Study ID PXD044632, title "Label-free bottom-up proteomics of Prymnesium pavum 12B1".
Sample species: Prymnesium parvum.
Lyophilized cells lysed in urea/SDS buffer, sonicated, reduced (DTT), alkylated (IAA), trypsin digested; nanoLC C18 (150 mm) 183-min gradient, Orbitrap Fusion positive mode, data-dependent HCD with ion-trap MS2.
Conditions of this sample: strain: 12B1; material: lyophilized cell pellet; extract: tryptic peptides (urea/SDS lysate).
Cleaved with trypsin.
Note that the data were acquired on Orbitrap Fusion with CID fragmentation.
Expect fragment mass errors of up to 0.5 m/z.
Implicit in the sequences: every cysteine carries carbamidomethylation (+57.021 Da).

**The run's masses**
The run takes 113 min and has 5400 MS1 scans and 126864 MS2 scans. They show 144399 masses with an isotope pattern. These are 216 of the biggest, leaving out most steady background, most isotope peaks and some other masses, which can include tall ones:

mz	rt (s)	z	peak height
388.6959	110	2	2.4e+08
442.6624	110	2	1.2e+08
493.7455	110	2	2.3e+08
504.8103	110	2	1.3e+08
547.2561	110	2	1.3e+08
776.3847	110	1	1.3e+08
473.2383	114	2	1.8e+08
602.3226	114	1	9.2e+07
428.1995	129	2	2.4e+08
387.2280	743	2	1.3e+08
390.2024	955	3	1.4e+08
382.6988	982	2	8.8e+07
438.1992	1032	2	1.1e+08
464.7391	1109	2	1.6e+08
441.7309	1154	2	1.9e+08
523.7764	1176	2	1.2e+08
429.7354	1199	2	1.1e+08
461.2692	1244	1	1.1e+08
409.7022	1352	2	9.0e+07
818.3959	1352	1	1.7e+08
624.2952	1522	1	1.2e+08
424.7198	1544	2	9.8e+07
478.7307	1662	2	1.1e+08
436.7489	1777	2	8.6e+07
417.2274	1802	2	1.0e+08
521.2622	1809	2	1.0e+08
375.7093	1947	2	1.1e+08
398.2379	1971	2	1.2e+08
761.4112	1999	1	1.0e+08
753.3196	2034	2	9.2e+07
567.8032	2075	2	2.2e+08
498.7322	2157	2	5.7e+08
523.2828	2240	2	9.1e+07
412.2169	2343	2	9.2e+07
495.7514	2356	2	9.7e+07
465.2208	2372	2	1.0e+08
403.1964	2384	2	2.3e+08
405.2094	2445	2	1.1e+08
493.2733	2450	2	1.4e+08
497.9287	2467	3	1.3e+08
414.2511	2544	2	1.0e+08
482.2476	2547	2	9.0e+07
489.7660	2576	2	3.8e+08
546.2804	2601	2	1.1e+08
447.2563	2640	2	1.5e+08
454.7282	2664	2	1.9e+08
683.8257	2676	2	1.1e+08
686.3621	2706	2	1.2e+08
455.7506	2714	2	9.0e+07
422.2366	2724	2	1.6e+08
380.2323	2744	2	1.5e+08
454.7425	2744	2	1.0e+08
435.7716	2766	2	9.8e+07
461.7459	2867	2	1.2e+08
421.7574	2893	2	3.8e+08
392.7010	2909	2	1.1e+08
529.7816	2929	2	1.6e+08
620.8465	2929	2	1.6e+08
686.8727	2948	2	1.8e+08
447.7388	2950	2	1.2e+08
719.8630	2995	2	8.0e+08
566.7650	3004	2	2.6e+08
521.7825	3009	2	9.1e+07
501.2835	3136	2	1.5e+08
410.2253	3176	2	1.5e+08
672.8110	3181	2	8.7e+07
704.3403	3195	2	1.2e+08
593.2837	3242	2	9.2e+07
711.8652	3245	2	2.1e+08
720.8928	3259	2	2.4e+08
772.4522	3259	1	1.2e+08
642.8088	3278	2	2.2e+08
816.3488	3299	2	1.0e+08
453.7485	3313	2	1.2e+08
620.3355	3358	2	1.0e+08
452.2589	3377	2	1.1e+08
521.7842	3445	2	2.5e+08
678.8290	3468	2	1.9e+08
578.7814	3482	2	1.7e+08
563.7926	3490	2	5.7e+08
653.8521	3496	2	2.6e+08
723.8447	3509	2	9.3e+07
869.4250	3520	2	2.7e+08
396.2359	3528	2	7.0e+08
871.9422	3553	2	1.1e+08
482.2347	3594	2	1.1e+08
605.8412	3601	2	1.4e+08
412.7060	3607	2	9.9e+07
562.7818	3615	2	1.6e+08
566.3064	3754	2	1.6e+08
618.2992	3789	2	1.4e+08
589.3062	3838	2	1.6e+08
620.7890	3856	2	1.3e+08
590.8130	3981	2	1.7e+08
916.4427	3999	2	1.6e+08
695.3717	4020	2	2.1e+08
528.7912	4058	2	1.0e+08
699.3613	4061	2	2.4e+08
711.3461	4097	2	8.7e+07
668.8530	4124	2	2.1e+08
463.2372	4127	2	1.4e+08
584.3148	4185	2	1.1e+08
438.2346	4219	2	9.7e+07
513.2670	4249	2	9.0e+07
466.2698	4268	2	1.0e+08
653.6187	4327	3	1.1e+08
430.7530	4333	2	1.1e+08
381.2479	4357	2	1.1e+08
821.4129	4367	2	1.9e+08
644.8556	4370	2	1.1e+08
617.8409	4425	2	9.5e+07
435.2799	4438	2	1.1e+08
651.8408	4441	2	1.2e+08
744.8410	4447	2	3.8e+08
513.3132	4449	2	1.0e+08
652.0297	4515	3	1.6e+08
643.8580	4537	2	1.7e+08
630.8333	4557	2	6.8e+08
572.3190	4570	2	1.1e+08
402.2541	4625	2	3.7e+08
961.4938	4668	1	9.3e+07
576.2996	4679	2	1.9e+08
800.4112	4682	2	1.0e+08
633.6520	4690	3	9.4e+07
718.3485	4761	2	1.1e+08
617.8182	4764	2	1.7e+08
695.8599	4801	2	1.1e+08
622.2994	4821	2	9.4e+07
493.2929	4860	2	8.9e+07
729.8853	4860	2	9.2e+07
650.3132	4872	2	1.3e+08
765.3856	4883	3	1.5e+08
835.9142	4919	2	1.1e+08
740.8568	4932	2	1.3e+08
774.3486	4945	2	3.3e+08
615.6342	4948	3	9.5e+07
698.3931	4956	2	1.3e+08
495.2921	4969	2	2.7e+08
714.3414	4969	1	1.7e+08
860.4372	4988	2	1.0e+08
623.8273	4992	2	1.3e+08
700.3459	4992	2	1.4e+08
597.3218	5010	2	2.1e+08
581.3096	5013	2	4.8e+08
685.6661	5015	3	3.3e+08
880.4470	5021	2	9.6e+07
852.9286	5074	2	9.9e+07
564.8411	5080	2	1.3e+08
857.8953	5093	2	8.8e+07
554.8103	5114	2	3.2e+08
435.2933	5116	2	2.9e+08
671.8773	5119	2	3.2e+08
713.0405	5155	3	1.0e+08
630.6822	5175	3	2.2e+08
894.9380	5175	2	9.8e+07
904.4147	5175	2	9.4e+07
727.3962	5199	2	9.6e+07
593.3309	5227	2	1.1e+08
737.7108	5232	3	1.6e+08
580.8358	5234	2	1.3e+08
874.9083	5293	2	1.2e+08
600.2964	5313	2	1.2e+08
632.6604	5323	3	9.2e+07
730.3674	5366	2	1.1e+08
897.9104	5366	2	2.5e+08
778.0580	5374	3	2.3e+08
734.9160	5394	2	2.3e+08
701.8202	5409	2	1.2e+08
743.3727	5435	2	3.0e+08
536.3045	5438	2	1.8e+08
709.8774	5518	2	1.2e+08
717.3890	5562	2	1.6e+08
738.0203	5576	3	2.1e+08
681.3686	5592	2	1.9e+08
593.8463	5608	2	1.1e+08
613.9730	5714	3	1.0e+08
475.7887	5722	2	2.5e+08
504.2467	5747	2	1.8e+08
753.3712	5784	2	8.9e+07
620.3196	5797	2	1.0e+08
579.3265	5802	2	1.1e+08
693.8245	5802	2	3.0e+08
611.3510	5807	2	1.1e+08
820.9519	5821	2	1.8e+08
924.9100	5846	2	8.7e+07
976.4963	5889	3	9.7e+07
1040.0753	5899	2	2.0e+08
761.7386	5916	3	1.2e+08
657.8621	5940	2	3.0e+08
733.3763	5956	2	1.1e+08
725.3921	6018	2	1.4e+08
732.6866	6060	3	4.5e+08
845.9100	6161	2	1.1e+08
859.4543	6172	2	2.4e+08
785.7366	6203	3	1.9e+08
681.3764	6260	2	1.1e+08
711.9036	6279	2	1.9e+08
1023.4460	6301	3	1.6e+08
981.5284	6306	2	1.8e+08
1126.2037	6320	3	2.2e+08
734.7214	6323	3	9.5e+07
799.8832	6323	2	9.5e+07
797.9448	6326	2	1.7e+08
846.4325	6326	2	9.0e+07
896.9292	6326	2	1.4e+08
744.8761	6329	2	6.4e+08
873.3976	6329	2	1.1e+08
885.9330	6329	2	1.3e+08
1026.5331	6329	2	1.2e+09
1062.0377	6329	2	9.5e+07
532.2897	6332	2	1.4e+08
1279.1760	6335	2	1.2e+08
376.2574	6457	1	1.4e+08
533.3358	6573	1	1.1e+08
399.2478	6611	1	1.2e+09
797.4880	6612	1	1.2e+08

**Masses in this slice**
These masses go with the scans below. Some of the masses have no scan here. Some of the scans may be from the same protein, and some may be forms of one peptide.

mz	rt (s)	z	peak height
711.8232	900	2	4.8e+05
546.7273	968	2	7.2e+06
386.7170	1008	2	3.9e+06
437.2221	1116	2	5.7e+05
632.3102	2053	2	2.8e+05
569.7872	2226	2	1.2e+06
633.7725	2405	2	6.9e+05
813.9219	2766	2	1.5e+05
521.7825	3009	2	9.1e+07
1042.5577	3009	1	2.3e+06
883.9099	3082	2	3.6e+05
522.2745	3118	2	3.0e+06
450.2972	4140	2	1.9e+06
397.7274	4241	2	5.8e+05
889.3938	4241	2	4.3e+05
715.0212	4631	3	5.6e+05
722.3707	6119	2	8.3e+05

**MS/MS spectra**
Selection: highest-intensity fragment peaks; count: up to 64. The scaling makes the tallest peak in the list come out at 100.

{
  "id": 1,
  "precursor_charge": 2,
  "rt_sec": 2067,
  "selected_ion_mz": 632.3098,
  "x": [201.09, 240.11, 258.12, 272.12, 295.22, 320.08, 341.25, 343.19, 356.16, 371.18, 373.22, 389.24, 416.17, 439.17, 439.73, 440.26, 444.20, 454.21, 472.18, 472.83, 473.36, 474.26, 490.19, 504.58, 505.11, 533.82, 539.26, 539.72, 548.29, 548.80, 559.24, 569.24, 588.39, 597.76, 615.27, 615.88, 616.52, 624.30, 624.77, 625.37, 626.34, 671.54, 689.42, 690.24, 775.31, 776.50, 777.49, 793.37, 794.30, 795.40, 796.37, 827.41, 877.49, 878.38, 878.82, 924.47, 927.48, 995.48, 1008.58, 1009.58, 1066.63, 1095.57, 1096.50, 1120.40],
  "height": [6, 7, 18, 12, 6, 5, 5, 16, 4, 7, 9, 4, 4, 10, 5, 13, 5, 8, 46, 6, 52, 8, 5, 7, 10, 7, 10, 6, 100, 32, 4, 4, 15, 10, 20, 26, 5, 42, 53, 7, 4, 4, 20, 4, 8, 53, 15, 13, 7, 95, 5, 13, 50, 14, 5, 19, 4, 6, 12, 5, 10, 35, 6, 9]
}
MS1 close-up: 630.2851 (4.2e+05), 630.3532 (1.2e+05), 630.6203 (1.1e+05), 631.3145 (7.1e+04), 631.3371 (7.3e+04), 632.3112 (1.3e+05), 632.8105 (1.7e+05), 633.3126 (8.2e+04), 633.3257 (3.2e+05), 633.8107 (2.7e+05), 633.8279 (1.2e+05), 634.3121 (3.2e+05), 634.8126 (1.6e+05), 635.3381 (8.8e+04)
Ions assigned: none
Candidate: unassigned

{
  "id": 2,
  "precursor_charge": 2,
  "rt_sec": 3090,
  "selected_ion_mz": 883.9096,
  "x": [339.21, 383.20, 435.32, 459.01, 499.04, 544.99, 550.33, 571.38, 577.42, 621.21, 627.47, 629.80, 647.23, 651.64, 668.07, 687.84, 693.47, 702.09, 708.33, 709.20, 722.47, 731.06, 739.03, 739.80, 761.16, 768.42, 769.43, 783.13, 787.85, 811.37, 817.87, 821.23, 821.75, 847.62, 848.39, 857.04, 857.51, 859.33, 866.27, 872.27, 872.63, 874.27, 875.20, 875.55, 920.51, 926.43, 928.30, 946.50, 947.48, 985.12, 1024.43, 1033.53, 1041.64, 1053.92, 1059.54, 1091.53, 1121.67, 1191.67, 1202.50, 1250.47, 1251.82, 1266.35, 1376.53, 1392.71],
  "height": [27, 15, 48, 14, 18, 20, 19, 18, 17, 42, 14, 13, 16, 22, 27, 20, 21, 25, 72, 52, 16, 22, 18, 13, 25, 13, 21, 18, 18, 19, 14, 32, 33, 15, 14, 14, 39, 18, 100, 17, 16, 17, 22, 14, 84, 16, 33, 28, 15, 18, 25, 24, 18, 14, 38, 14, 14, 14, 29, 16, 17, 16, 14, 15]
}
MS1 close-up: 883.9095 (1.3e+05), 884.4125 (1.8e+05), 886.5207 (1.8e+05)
Ions assigned: 435.32 -> y5, 621.21 -> y7 +GE, 708.33 -> y8 +S, 821.23 -> y9 +I, 920.51 -> y10 +V, 1033.53 -> y11 +I, 647.23 -> b6, 946.50 -> b9 +SIV, 1059.54 -> b10 +I, 875.20 -> precursor-H2O 2+, 947.48 -> b9 iso1
Candidate: VDGSCQSIVISGESGSGK
Estimated probability: 0.90

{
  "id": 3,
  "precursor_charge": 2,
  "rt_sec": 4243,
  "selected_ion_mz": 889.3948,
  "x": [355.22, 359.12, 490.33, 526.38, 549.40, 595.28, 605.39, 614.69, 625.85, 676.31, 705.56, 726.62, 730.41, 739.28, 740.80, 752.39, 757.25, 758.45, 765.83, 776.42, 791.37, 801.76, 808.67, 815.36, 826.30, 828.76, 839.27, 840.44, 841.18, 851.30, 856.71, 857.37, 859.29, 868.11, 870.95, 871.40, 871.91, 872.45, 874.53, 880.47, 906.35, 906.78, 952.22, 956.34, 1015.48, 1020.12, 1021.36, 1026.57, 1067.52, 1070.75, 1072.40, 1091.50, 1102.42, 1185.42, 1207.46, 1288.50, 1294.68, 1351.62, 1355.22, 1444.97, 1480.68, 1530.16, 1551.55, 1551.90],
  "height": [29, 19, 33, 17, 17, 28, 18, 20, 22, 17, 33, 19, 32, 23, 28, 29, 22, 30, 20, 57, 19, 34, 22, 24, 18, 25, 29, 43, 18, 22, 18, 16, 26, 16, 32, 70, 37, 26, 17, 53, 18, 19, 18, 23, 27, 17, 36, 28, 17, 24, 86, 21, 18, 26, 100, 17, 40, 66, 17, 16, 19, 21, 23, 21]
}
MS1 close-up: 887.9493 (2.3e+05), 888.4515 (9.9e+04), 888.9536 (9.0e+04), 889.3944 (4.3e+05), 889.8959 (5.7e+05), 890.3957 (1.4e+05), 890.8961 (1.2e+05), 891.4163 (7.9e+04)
Ions assigned: 359.12 -> y3 +ALR, 490.33 -> y4 +M, 605.39 -> y5 +D, 676.31 -> y6 +A, 791.37 -> y7 +D, 906.35 -> y8 +D, 1021.36 -> y9 +D, 1207.46 -> y11 +GE, 1294.68 -> y12 +S, 1351.62 -> y13 +G, 1480.68 -> y14 +E, 740.80 -> y14 2+, 1551.55 -> y15 +A, 776.42 -> y15 2+, 757.25 -> b8, 1102.42 -> b11 +DDD, 1288.50 -> b13 +AD, 739.28 -> b8-H2O, 880.47 -> precursor-H2O 2+
Candidate: LIAEGSGEDDDADMALR
Estimated probability: 0.99

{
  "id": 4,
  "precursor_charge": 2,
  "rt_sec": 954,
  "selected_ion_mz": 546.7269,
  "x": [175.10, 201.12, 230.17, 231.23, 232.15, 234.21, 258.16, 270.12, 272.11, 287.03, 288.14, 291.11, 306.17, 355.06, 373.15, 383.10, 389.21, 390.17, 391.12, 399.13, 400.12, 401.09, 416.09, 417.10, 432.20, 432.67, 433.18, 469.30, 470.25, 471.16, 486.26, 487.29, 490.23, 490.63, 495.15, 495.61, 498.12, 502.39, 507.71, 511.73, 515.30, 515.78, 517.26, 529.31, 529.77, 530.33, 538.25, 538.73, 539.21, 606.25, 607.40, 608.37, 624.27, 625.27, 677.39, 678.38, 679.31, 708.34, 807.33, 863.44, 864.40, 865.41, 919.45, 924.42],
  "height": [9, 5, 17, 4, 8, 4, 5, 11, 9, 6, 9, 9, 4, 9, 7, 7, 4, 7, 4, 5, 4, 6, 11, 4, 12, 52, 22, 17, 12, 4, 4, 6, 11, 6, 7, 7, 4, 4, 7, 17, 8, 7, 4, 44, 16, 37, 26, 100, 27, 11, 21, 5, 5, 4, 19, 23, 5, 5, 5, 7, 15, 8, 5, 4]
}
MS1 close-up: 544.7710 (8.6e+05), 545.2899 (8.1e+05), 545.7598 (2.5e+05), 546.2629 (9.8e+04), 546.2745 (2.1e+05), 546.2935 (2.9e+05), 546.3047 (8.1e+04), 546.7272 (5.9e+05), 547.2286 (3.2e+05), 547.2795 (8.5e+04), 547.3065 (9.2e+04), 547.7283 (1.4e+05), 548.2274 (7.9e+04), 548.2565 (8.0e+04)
Ions assigned: 175.10 -> y1 +R, 306.17 -> y2 +M, 469.30 -> y3 +Y, 677.39 -> y5 +AH, 863.44 -> y7 +GE, 432.67 -> y7 2+, 230.17 -> b2 +ND, 287.03 -> b3 +G, 416.09 -> b4 +E, 487.29 -> b5 +A, 624.27 -> b6 +H, 288.14 -> y2-H2O, 270.12 -> b3-NH3, 399.13 -> b4-NH3, 606.25 -> y4 or b6-H2O, 417.10 -> b4 iso1
Candidate: NDGEAHYMR
Estimated probability: 0.99

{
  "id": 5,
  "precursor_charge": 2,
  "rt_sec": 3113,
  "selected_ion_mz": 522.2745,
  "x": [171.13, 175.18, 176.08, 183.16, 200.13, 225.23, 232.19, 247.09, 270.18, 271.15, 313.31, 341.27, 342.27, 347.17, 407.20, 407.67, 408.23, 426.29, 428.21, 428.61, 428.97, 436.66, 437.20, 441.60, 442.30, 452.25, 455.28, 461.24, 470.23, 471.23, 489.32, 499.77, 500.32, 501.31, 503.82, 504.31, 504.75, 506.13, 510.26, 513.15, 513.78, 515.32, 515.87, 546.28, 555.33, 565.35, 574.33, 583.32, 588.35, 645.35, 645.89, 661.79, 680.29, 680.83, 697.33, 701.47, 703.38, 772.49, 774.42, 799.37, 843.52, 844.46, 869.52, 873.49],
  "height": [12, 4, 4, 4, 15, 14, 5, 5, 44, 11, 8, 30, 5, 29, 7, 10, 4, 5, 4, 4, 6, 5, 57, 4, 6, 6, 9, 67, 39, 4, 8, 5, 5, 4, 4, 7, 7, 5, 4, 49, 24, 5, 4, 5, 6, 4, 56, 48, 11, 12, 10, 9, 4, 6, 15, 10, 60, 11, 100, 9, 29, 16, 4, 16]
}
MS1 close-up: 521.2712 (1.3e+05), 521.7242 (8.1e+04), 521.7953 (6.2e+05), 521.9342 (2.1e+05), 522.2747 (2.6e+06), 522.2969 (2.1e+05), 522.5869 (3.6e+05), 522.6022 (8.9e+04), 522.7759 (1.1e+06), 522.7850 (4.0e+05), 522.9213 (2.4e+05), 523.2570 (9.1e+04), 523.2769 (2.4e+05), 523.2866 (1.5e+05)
Ions assigned: 175.18 -> y1 +R, 232.19 -> y2 +G, 347.17 -> y3 +N(deam), 461.24 -> y4 +N, 574.33 -> y5 +I, 703.38 -> y6 +E, 774.42 -> y7 +A, 873.49 -> y8 +V, 437.20 -> y8 2+, 171.13 -> b2 +GL, 270.18 -> b3 +V, 341.27 -> b4 +A, 470.23 -> b5 +E, 583.32 -> b6 +I, 697.33 -> b7 +N, 869.52 -> b9 +N(deam)G, 452.25 -> b5-H2O, 565.35 -> b6-H2O, 680.29 -> b7-NH3, 313.31 -> a4, 442.30 -> a5, 555.33 -> a6, 513.15 -> precursor-H2O 2+, 471.23 -> b5 iso1
Candidate: GLVAEINN(deam)GR
Estimated probability: 0.98

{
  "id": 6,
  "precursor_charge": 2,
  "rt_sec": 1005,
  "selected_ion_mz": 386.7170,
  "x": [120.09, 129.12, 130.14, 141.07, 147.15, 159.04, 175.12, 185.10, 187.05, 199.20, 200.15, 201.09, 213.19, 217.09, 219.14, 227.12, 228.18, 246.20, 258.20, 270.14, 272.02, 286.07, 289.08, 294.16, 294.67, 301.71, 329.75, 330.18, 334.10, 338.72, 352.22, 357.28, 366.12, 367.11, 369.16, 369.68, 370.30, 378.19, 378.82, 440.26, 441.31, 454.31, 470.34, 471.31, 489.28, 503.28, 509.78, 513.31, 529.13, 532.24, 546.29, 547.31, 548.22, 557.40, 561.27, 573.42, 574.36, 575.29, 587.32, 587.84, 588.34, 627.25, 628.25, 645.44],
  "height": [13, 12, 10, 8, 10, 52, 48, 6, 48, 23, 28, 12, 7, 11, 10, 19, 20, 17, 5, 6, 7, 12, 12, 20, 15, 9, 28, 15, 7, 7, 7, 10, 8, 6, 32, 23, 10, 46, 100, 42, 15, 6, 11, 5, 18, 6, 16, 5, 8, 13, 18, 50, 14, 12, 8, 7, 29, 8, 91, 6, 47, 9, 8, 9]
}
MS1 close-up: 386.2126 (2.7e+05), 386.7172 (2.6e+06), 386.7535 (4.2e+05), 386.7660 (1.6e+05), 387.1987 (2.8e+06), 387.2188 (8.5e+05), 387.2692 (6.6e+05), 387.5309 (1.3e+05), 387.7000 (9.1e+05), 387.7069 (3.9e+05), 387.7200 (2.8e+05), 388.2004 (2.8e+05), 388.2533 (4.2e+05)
Ions assigned: none
Candidate: no peptide assigned

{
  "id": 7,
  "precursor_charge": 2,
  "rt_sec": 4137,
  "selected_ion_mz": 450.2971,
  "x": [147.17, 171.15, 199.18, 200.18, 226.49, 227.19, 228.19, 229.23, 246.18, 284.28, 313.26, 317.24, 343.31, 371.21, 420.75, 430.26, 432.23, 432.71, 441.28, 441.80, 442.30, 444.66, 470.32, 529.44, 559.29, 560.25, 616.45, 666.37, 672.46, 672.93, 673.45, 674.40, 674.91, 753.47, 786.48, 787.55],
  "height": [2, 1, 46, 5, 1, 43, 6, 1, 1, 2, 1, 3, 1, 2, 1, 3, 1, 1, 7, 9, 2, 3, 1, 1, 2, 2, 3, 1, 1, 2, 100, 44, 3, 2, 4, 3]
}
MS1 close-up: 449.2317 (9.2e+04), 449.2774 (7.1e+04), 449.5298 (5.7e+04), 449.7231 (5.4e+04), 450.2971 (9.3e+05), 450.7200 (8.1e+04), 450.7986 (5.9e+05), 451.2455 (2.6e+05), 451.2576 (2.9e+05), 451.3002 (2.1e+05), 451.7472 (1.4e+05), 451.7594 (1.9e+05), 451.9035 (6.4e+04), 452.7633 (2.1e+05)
Ions assigned: 147.17 -> y1 +K, 317.24 -> y3 +AV, 430.26 -> y4 +I, 616.45 -> y6 +SV, 673.45 -> y7 +G, 786.48 -> y8 +L, 227.19 -> b2 +LL, 470.32 -> b5 +GSV, 199.18 -> a2, 441.28 -> precursor-H2O 2+, 674.40 -> y7 iso1
Candidate: LLGSVIAVK
Estimated probability: 0.99

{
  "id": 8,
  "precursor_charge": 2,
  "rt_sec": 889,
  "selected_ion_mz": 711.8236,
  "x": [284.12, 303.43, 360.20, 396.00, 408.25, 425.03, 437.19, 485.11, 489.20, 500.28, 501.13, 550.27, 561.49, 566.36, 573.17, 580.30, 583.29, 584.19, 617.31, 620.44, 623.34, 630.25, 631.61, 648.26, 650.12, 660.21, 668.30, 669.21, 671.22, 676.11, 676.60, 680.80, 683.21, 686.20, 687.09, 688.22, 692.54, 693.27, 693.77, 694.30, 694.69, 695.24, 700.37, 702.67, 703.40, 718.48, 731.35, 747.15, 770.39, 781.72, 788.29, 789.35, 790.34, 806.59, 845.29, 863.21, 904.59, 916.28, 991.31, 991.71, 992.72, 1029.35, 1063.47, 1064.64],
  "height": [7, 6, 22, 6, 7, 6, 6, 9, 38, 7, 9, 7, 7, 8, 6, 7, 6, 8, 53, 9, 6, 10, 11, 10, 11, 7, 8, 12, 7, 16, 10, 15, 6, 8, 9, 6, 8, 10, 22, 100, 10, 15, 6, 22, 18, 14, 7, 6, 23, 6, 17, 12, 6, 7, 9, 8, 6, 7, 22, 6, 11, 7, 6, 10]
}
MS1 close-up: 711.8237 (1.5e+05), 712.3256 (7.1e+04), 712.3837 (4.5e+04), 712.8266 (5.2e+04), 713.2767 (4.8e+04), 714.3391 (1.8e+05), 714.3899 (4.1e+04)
Ions assigned: 360.20 -> y3 +GQR, 489.20 -> y4 +E, 617.31 -> y6 +GA, 789.35 -> y8 +AT, 991.31 -> y10 +SD, 1063.47 -> b12, 700.37 -> y7-H2O, 501.13 -> b6-H2O, 788.29 -> b9-H2O, 845.29 -> b10-H2O, 702.67 -> precursor-H2O 2+, 790.34 -> y8 iso1
Candidate: AASTTSDATGAEGQR
Estimated probability: 0.99

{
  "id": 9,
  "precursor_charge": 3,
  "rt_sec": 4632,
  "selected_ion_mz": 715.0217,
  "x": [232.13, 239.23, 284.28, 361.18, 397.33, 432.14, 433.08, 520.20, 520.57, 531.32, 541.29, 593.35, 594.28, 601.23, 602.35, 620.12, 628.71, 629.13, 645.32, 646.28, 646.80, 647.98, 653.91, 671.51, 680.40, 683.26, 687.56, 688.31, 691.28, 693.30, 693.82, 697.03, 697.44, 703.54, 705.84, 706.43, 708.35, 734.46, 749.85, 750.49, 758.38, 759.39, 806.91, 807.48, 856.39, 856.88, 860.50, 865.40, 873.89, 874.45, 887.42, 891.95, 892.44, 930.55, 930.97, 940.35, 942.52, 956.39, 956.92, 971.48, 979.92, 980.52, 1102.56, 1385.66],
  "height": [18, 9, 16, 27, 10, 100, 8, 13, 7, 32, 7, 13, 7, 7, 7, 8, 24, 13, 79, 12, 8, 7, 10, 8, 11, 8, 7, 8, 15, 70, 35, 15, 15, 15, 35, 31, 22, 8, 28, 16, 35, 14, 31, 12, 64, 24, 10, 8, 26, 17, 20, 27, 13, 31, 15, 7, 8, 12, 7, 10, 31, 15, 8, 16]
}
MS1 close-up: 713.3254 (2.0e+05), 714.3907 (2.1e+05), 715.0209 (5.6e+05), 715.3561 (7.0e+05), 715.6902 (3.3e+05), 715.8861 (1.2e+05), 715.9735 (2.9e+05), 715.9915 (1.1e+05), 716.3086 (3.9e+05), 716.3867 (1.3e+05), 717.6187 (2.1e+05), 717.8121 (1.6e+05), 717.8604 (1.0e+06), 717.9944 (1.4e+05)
Ions assigned: 232.13 -> y2 +GR, 361.18 -> y3 +E, 432.14 -> y4 +A, 531.32 -> y5 +V, 645.32 -> y6 +N, 758.38 -> y7 +I, 887.42 -> y8 +E, 708.35 -> y13 2+, 873.89 -> y16 2+ +DSE, 930.55 -> y17 2+ +L, 979.92 -> y18 2+ +V, 653.91 -> y18 3+, 284.28 -> b3 +ALV, 397.33 -> b4 +L, 593.35 -> b11 2+, 628.71 -> b12 2+ +A, 1385.66 -> b13 +E, 693.30 -> b13 2+, 749.85 -> b14 2+ +I, 806.91 -> b15 2+ +N, 856.39 -> b16 2+ +V, 891.95 -> b17 2+ +A, 956.39 -> b18 2+ +E, 940.35 -> y9-H2O, 433.08 -> y4 iso1, 646.28 -> y6 iso1, 759.39 -> y7 iso1
Candidate: ALVLDSEGERDAEINVAEGR
Estimated probability: 0.99

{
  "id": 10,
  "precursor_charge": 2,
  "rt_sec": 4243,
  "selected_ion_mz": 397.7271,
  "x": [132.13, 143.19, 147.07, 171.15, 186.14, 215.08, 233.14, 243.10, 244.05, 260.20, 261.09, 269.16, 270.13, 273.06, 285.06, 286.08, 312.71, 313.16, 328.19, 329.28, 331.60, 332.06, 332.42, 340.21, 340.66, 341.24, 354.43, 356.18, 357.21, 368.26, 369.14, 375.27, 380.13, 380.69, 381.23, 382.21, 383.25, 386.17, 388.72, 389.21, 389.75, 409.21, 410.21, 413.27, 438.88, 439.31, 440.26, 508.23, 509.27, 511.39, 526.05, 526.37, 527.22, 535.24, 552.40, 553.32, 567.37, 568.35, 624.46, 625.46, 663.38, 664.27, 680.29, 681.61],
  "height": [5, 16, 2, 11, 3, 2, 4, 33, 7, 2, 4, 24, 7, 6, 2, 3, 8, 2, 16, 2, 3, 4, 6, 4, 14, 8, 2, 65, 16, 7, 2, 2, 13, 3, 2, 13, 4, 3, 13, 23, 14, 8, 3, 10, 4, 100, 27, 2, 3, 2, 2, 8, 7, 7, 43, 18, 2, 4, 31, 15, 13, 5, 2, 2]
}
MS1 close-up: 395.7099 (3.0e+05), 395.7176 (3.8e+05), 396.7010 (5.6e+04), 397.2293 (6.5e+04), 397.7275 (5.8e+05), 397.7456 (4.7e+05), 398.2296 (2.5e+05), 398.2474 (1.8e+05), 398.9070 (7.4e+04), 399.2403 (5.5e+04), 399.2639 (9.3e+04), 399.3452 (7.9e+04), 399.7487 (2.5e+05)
Ions assigned: 132.13 -> y1 +L, 269.16 -> y2 +H, 382.21 -> y3 +L, 439.31 -> y4 +G, 552.40 -> y5 +L, 340.66 -> y6 2+ +Q, 243.10 -> b3 +GGQ, 356.18 -> b4 +L, 413.27 -> b5 +G, 526.37 -> b6 +L, 663.38 -> b7 +H, 508.23 -> b6-H2O, 509.27 -> b6-NH3, 215.08 -> a3, 328.19 -> a4, 388.72 -> precursor-H2O 2+, 357.21 -> b4 iso1, 383.25 -> y3 iso1, 440.26 -> y4 iso1, 553.32 -> y5 iso1, 664.27 -> b7 iso1
Candidate: GGQLGLHL
Estimated probability: 0.99

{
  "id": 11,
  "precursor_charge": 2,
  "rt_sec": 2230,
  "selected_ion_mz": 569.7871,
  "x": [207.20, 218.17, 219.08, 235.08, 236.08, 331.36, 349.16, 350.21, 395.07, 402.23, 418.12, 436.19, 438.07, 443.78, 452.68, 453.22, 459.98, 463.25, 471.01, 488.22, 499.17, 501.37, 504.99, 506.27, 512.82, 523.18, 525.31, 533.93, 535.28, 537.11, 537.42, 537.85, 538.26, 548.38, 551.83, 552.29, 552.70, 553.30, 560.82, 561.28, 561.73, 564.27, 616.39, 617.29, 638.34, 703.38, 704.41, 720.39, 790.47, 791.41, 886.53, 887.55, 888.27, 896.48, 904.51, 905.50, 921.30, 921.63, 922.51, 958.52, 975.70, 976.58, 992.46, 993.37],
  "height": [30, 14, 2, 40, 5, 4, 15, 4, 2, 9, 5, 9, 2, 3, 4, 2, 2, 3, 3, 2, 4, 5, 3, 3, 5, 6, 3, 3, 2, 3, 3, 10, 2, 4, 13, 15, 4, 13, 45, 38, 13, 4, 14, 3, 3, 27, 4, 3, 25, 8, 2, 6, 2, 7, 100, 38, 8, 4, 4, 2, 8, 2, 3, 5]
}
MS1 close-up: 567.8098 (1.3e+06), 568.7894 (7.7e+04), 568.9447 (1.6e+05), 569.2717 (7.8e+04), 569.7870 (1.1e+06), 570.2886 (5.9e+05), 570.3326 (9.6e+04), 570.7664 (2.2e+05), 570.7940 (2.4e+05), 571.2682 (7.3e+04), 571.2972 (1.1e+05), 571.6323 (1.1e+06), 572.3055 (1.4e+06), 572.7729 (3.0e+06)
Ions assigned: 218.17 -> y2 +AK, 331.36 -> y3 +L, 402.23 -> y4 +A, 501.37 -> y5 +V, 616.39 -> y6 +D, 703.38 -> y7 +S, 790.47 -> y8 +S, 904.51 -> y9 +N, 975.70 -> y10 +A, 235.08 -> b2 +YA, 349.16 -> b3 +N, 436.19 -> b4 +S, 523.18 -> b5 +S, 638.34 -> b6 +D, 992.46 -> b10, 886.53 -> y9-H2O, 887.55 -> y9-NH3, 958.52 -> y10-NH3, 418.12 -> b4-H2O, 506.27 -> b5-NH3, 720.39 -> b7-NH3, 207.20 -> a2, 560.82 -> precursor-H2O 2+, 350.21 -> b3 iso1, 617.29 -> y6 iso1, 704.41 -> y7 iso1, 905.50 -> y9 iso1, 976.58 -> y10 iso1
Candidate: YANSSDVALAK
Estimated probability: 0.99

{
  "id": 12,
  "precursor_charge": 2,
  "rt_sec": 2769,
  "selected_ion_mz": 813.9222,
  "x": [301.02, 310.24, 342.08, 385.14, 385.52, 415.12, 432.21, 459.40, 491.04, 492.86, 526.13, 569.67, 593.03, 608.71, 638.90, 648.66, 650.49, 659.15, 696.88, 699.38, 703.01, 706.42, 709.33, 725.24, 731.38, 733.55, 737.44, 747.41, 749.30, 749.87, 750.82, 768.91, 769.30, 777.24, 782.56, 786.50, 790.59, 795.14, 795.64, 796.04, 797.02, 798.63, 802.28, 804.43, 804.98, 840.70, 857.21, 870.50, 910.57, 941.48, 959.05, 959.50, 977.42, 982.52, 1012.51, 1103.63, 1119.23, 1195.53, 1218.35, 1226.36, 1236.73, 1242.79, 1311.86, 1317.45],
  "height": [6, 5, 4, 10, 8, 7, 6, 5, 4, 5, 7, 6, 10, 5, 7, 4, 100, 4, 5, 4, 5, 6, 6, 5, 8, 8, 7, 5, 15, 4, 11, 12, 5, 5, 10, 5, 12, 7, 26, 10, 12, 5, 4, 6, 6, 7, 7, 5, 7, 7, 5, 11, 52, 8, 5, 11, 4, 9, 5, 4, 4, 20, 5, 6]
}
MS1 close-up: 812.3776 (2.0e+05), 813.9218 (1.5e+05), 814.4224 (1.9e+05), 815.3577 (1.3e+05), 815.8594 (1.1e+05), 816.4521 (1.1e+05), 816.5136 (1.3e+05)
Ions assigned: 385.14 -> y3 +PLR, 650.49 -> y6 +PPA, 749.30 -> y7 +V, 1195.53 -> y12, 432.21 -> b5, 977.42 -> b11, 1242.79 -> b14 +PPA, 959.50 -> b11-H2O, 804.98 -> precursor-H2O 2+
Candidate: ASTTAGSSSQVPPAPLR
Estimated probability: 0.80

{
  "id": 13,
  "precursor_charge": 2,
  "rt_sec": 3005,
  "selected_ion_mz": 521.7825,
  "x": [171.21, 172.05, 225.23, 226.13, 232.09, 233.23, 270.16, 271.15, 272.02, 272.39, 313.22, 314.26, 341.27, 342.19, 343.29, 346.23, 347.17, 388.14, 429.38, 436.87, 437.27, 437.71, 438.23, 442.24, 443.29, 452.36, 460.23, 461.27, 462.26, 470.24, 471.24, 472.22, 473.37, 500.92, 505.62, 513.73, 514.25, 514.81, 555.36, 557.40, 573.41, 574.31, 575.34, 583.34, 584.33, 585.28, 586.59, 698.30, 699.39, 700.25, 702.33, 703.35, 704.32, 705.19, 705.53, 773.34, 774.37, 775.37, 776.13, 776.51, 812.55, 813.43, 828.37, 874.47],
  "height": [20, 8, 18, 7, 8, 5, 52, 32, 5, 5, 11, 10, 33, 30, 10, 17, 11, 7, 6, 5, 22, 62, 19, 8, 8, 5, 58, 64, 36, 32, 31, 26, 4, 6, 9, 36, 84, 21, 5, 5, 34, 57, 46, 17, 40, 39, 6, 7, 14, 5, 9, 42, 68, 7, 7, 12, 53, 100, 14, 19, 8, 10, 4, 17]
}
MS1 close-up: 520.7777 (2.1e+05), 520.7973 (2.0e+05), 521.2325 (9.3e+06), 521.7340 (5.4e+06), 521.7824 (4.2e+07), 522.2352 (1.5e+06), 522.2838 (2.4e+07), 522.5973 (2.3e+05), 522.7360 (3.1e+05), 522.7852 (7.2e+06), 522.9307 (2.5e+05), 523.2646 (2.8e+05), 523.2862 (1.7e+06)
Relative to scan 5, the neutral mass is about 0.98 Da lighter. The peaks in common include scan 5's b2, b3, b4, b5, b6, y2 and y8 2+.
Ions assigned: 232.09 -> y2 +GR, 346.23 -> y3 +N, 460.23 -> y4 +N, 573.41 -> y5 +I, 702.33 -> y6 +E, 773.34 -> y7 +A, 436.87 -> y8 2+ +V, 171.21 -> b2 +GL, 270.16 -> b3 +V, 341.27 -> b4 +A, 470.24 -> b5 +E, 583.34 -> b6 +I, 452.36 -> b5-H2O, 313.22 -> a4, 442.24 -> y4-H2O or a5
Candidate: GLVAEINNGR
Estimated probability: 0.99

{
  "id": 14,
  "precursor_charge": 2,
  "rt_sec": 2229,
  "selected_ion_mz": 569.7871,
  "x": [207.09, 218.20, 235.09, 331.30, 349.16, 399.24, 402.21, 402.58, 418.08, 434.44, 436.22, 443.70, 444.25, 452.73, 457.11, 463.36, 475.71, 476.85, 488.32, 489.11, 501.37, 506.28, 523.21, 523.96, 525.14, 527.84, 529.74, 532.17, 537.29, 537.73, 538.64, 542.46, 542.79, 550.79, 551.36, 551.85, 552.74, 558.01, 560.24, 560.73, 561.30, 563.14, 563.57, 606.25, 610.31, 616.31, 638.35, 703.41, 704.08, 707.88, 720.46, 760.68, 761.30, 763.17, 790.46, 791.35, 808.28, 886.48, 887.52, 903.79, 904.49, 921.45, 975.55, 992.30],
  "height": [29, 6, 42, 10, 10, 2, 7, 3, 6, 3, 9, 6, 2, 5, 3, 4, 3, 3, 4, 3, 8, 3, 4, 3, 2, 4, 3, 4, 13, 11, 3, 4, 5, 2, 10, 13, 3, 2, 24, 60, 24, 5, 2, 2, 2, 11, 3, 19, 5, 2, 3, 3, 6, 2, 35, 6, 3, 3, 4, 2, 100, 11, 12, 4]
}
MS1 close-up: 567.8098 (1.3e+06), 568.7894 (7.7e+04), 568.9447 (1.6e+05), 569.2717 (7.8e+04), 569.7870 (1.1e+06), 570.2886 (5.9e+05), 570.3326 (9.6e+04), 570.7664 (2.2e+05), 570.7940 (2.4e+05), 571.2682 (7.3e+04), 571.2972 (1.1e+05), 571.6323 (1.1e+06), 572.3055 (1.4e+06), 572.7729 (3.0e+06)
Same precursor as scan 11 and at about the same time. Recurring here: scan 11's y3, y4, y5, y6, y7, y8, y9 and y10.
Ions assigned: 218.20 -> y2 +AK, 331.30 -> y3 +L, 402.21 -> y4 +A, 501.37 -> y5 +V, 616.31 -> y6 +D, 703.41 -> y7 +S, 790.46 -> y8 +S, 904.49 -> y9 +N, 975.55 -> y10 +A, 488.32 -> y10 2+, 235.09 -> b2 +YA, 349.16 -> b3 +N, 436.22 -> b4 +S, 523.21 -> b5 +S, 638.35 -> b6 +D, 808.28 -> b8 +VA, 921.45 -> b9 +L, 886.48 -> y9-H2O, 887.52 -> y9-NH3, 506.28 -> b5-NH3, 207.09 -> a2, 610.31 -> a6, 560.73 -> precursor-H2O 2+
Candidate: YANSSDVALAK
Estimated probability: 0.99

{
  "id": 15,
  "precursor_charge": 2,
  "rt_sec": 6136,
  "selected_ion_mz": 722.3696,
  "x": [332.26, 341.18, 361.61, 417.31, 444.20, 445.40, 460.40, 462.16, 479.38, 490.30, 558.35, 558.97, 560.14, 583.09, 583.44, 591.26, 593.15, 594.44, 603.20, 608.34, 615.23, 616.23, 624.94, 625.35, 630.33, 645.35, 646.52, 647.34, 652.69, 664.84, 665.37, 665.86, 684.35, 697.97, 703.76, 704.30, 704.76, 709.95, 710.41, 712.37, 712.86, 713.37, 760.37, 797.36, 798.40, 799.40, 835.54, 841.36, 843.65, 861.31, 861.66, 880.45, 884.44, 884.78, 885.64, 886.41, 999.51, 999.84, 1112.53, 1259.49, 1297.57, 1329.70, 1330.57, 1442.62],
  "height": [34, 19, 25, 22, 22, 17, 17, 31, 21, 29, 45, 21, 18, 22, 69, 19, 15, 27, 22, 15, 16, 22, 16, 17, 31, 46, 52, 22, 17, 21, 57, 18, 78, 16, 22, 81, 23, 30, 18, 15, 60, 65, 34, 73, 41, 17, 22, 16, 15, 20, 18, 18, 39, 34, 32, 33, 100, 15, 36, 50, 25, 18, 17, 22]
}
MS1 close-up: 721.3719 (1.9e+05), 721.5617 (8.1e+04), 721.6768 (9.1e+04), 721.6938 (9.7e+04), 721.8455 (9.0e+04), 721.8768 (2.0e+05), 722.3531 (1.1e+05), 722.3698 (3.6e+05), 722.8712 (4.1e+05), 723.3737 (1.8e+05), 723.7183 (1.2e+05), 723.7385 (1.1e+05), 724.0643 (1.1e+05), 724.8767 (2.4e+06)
Ions assigned: 583.44 -> y5, 684.35 -> y6 +T, 797.36 -> y7 +L, 884.44 -> y8 +S, 999.51 -> y9 +D, 1112.53 -> y10 +L, 1259.49 -> y11 +F, 630.33 -> y11 2+, 332.26 -> b3 +LAF, 760.37 -> b7, 861.31 -> b8 +T, 1297.57 -> b12, 417.31 -> a4, 713.37 -> precursor-H2O 2+, 798.40 -> y7 iso1
Candidate: LAFLDSLTGSEYK
Estimated probability: 0.99

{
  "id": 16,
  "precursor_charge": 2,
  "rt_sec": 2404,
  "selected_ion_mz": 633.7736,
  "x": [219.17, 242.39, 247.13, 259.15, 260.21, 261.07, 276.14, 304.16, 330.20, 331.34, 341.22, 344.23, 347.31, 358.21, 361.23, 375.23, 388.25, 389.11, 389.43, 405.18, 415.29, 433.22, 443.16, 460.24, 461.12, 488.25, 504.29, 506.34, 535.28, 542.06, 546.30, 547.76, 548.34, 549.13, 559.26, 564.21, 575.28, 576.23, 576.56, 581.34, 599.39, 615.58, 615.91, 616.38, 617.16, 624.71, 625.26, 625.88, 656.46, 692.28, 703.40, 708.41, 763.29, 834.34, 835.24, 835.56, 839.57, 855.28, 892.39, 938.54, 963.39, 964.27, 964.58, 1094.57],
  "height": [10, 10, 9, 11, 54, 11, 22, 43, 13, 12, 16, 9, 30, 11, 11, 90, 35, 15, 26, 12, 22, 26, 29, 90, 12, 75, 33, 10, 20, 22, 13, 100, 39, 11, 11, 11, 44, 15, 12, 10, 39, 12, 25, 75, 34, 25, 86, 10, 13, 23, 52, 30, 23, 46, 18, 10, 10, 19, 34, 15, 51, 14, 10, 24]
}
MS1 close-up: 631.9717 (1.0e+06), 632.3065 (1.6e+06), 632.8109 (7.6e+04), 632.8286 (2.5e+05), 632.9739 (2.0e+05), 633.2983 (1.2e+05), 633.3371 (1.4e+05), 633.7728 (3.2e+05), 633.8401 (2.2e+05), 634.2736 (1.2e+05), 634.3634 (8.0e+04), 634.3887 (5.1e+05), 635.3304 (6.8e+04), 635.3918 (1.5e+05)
Ions assigned: 375.23 -> y3 +AER, 504.29 -> y4 +E, 575.28 -> y5 +A, 703.40 -> y6 +Q, 834.34 -> y7 +M, 1094.57 -> y9 +ME, 547.76 -> y9 2+, 433.22 -> b4, 564.21 -> b5 +M, 692.28 -> b6 +Q, 763.29 -> b7 +A, 892.39 -> b8 +E, 358.21 -> y3-NH3, 415.29 -> b4-H2O, 546.30 -> b5-H2O, 276.14 -> a3, 405.18 -> a4, 304.16 -> y2 or b3, 963.39 -> y8 or b9, 625.26 -> precursor-H2O 2+, 576.23 -> y5 iso1, 835.24 -> y7 iso1
Candidate: TAMEMQAEAER
Estimated probability: 0.99

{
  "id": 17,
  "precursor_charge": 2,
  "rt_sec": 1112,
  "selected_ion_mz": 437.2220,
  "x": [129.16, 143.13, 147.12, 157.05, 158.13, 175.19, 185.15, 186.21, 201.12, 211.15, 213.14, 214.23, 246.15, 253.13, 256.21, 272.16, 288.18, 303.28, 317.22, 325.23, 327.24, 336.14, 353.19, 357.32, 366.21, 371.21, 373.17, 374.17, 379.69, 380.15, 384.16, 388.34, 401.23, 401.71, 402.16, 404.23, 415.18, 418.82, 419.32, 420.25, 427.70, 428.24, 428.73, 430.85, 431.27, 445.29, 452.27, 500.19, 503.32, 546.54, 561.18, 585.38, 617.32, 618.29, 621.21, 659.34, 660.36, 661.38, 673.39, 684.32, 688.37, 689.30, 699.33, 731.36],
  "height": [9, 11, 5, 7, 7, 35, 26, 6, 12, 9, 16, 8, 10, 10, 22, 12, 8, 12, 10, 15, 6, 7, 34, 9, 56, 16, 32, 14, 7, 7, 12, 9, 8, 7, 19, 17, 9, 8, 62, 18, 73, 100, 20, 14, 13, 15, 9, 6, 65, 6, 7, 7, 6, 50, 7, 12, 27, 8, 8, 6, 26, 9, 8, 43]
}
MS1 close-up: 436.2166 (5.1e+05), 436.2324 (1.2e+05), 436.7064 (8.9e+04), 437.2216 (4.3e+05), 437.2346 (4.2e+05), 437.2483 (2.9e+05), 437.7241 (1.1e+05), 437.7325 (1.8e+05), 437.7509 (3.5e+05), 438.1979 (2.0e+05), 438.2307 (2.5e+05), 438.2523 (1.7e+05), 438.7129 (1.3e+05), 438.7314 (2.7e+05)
Ions assigned: 175.19 -> y1 +R, 303.28 -> y2 +Q, 503.32 -> y4 +EA, 618.29 -> y5 +D, 731.36 -> y6 +L, 366.21 -> y6 2+, 401.71 -> y7 2+ +A, 143.13 -> b2 +AA, 256.21 -> b3 +L, 371.21 -> b4 +D, 500.19 -> b5 +E, 699.33 -> b7 +AQ, 157.05 -> y1-H2O, 353.19 -> b4-H2O, 428.24 -> precursor-H2O 2+
Candidate: AALDEAQR
Estimated probability: 0.99

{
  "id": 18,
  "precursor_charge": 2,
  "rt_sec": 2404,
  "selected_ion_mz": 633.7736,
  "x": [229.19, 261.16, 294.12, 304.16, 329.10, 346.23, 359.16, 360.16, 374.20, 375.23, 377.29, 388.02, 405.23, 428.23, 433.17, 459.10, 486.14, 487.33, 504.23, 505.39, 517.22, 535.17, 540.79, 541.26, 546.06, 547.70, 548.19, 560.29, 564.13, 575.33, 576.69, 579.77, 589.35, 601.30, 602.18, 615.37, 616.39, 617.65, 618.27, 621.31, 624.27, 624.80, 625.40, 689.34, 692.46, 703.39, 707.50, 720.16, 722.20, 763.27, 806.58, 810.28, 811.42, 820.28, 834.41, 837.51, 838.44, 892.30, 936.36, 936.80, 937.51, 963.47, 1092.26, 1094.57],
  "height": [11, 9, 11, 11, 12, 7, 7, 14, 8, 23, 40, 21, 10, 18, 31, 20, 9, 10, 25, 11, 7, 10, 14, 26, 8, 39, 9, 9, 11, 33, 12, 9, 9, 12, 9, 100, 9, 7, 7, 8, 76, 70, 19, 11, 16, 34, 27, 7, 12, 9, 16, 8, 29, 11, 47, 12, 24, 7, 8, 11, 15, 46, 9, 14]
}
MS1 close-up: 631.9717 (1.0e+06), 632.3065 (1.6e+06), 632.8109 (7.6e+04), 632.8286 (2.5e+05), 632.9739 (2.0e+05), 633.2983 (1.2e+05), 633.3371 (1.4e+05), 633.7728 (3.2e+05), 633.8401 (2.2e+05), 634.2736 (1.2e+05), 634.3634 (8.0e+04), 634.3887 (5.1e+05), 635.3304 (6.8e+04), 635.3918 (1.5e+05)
The same precursor as scan 16 and at about the same time. Shared peaks include that scan's b8, y3, y4, y5, y6, y7, y9 and y9 2+.
Ions assigned: 375.23 -> y3 +AER, 504.23 -> y4 +E, 575.33 -> y5 +A, 703.39 -> y6 +Q, 834.41 -> y7 +M, 963.47 -> y8 +E, 1094.57 -> y9 +M, 547.70 -> y9 2+, 433.17 -> b4, 564.13 -> b5 +M, 692.46 -> b6 +Q, 763.27 -> b7 +A, 892.30 -> b8 +E, 405.23 -> a4, 304.16 -> y2 or b3, 624.27 -> precursor-H2O 2+, 505.39 -> y4 iso1
Candidate: TAMEMQAEAER
Estimated probability: 0.99

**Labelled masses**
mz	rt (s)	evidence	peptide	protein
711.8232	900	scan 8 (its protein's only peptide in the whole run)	AASTTSDATGAEGQR	CNNM transmembrane domain-containing protein (A0AB34K8Y1) (rests on one peptide)
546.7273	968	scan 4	NDGEAHYMR	Uncharacterized protein (A0AB34JC28)
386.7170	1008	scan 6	unassigned	-
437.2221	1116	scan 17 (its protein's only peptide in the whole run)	AALDEAQR	Fatty acid hydroxylase domain-containing protein (A0AB34J1N3) (rests on one peptide)
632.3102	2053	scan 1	unassigned	-
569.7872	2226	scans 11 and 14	YANSSDVALAK	AP-4 complex subunit epsilon-1 C-terminal domain-containing protein (A0AB34JX75)
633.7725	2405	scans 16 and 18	TAMEMQAEAER	Band 7 domain-containing protein (A0AB34K7G4)
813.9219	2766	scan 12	ASTTAGSSSQVPPAPLR (uncertain)	Myosin motor domain-containing protein (A0AB34JYI2), if the peptide is right
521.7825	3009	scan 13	GLVAEINNGR	Uncharacterized protein (A0AB34JC28)
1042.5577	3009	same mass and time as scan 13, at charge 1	GLVAEINNGR	Uncharacterized protein (A0AB34JC28)
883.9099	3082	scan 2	VDGSCQSIVISGESGSGK	Myosin motor domain-containing protein (A0AB34JYI2)
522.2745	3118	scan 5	GLVAEINN(deam)GR	Uncharacterized protein (A0AB34JC28)
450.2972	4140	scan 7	LLGSVIAVK	Mitochondrial import inner membrane translocase subunit TIM17 (A0AB34J7Q1)
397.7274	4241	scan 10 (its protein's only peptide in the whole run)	GGQLGLHL	Uncharacterized protein (A0AB34JJ49) (rests on one peptide)
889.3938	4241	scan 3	LIAEGSGEDDDADMALR	AP-4 complex subunit epsilon-1 C-terminal domain-containing protein (A0AB34JX75)
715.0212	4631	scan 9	ALVLDSEGERDAEINVAEGR	Band 7 domain-containing protein (A0AB34K7G4)
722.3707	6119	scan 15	LAFLDSLTGSEYK	Myosin motor domain-containing protein (A0AB34JYI2)

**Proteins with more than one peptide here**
- Scans 2 and 15: 2 peptides of Myosin motor domain-containing protein (AB1Y20_015654, A0AB34JYI2). These scans cover residues 151-168 and 760-772 of its 1302 residues. Scan 12 may belong here too.
- Scans 3, 11 and 14: 2 peptides of AP-4 complex subunit epsilon-1 C-terminal domain-containing protein (AB1Y20_015013, A0AB34JX75). These scans cover residues 446-462 and 551-561 of its 1139 residues.
- Scans 4, 5 and 13: 2 peptides of Uncharacterized protein (AB1Y20_023070, A0AB34JC28). These scans cover residues 152-160 and 211-220 of its 257 residues.
- Scans 9, 16 and 18: 2 peptides of Band 7 domain-containing protein (AB1Y20_000736, A0AB34K7G4). These scans cover residues 199-209 and 213-232 of its 395 residues.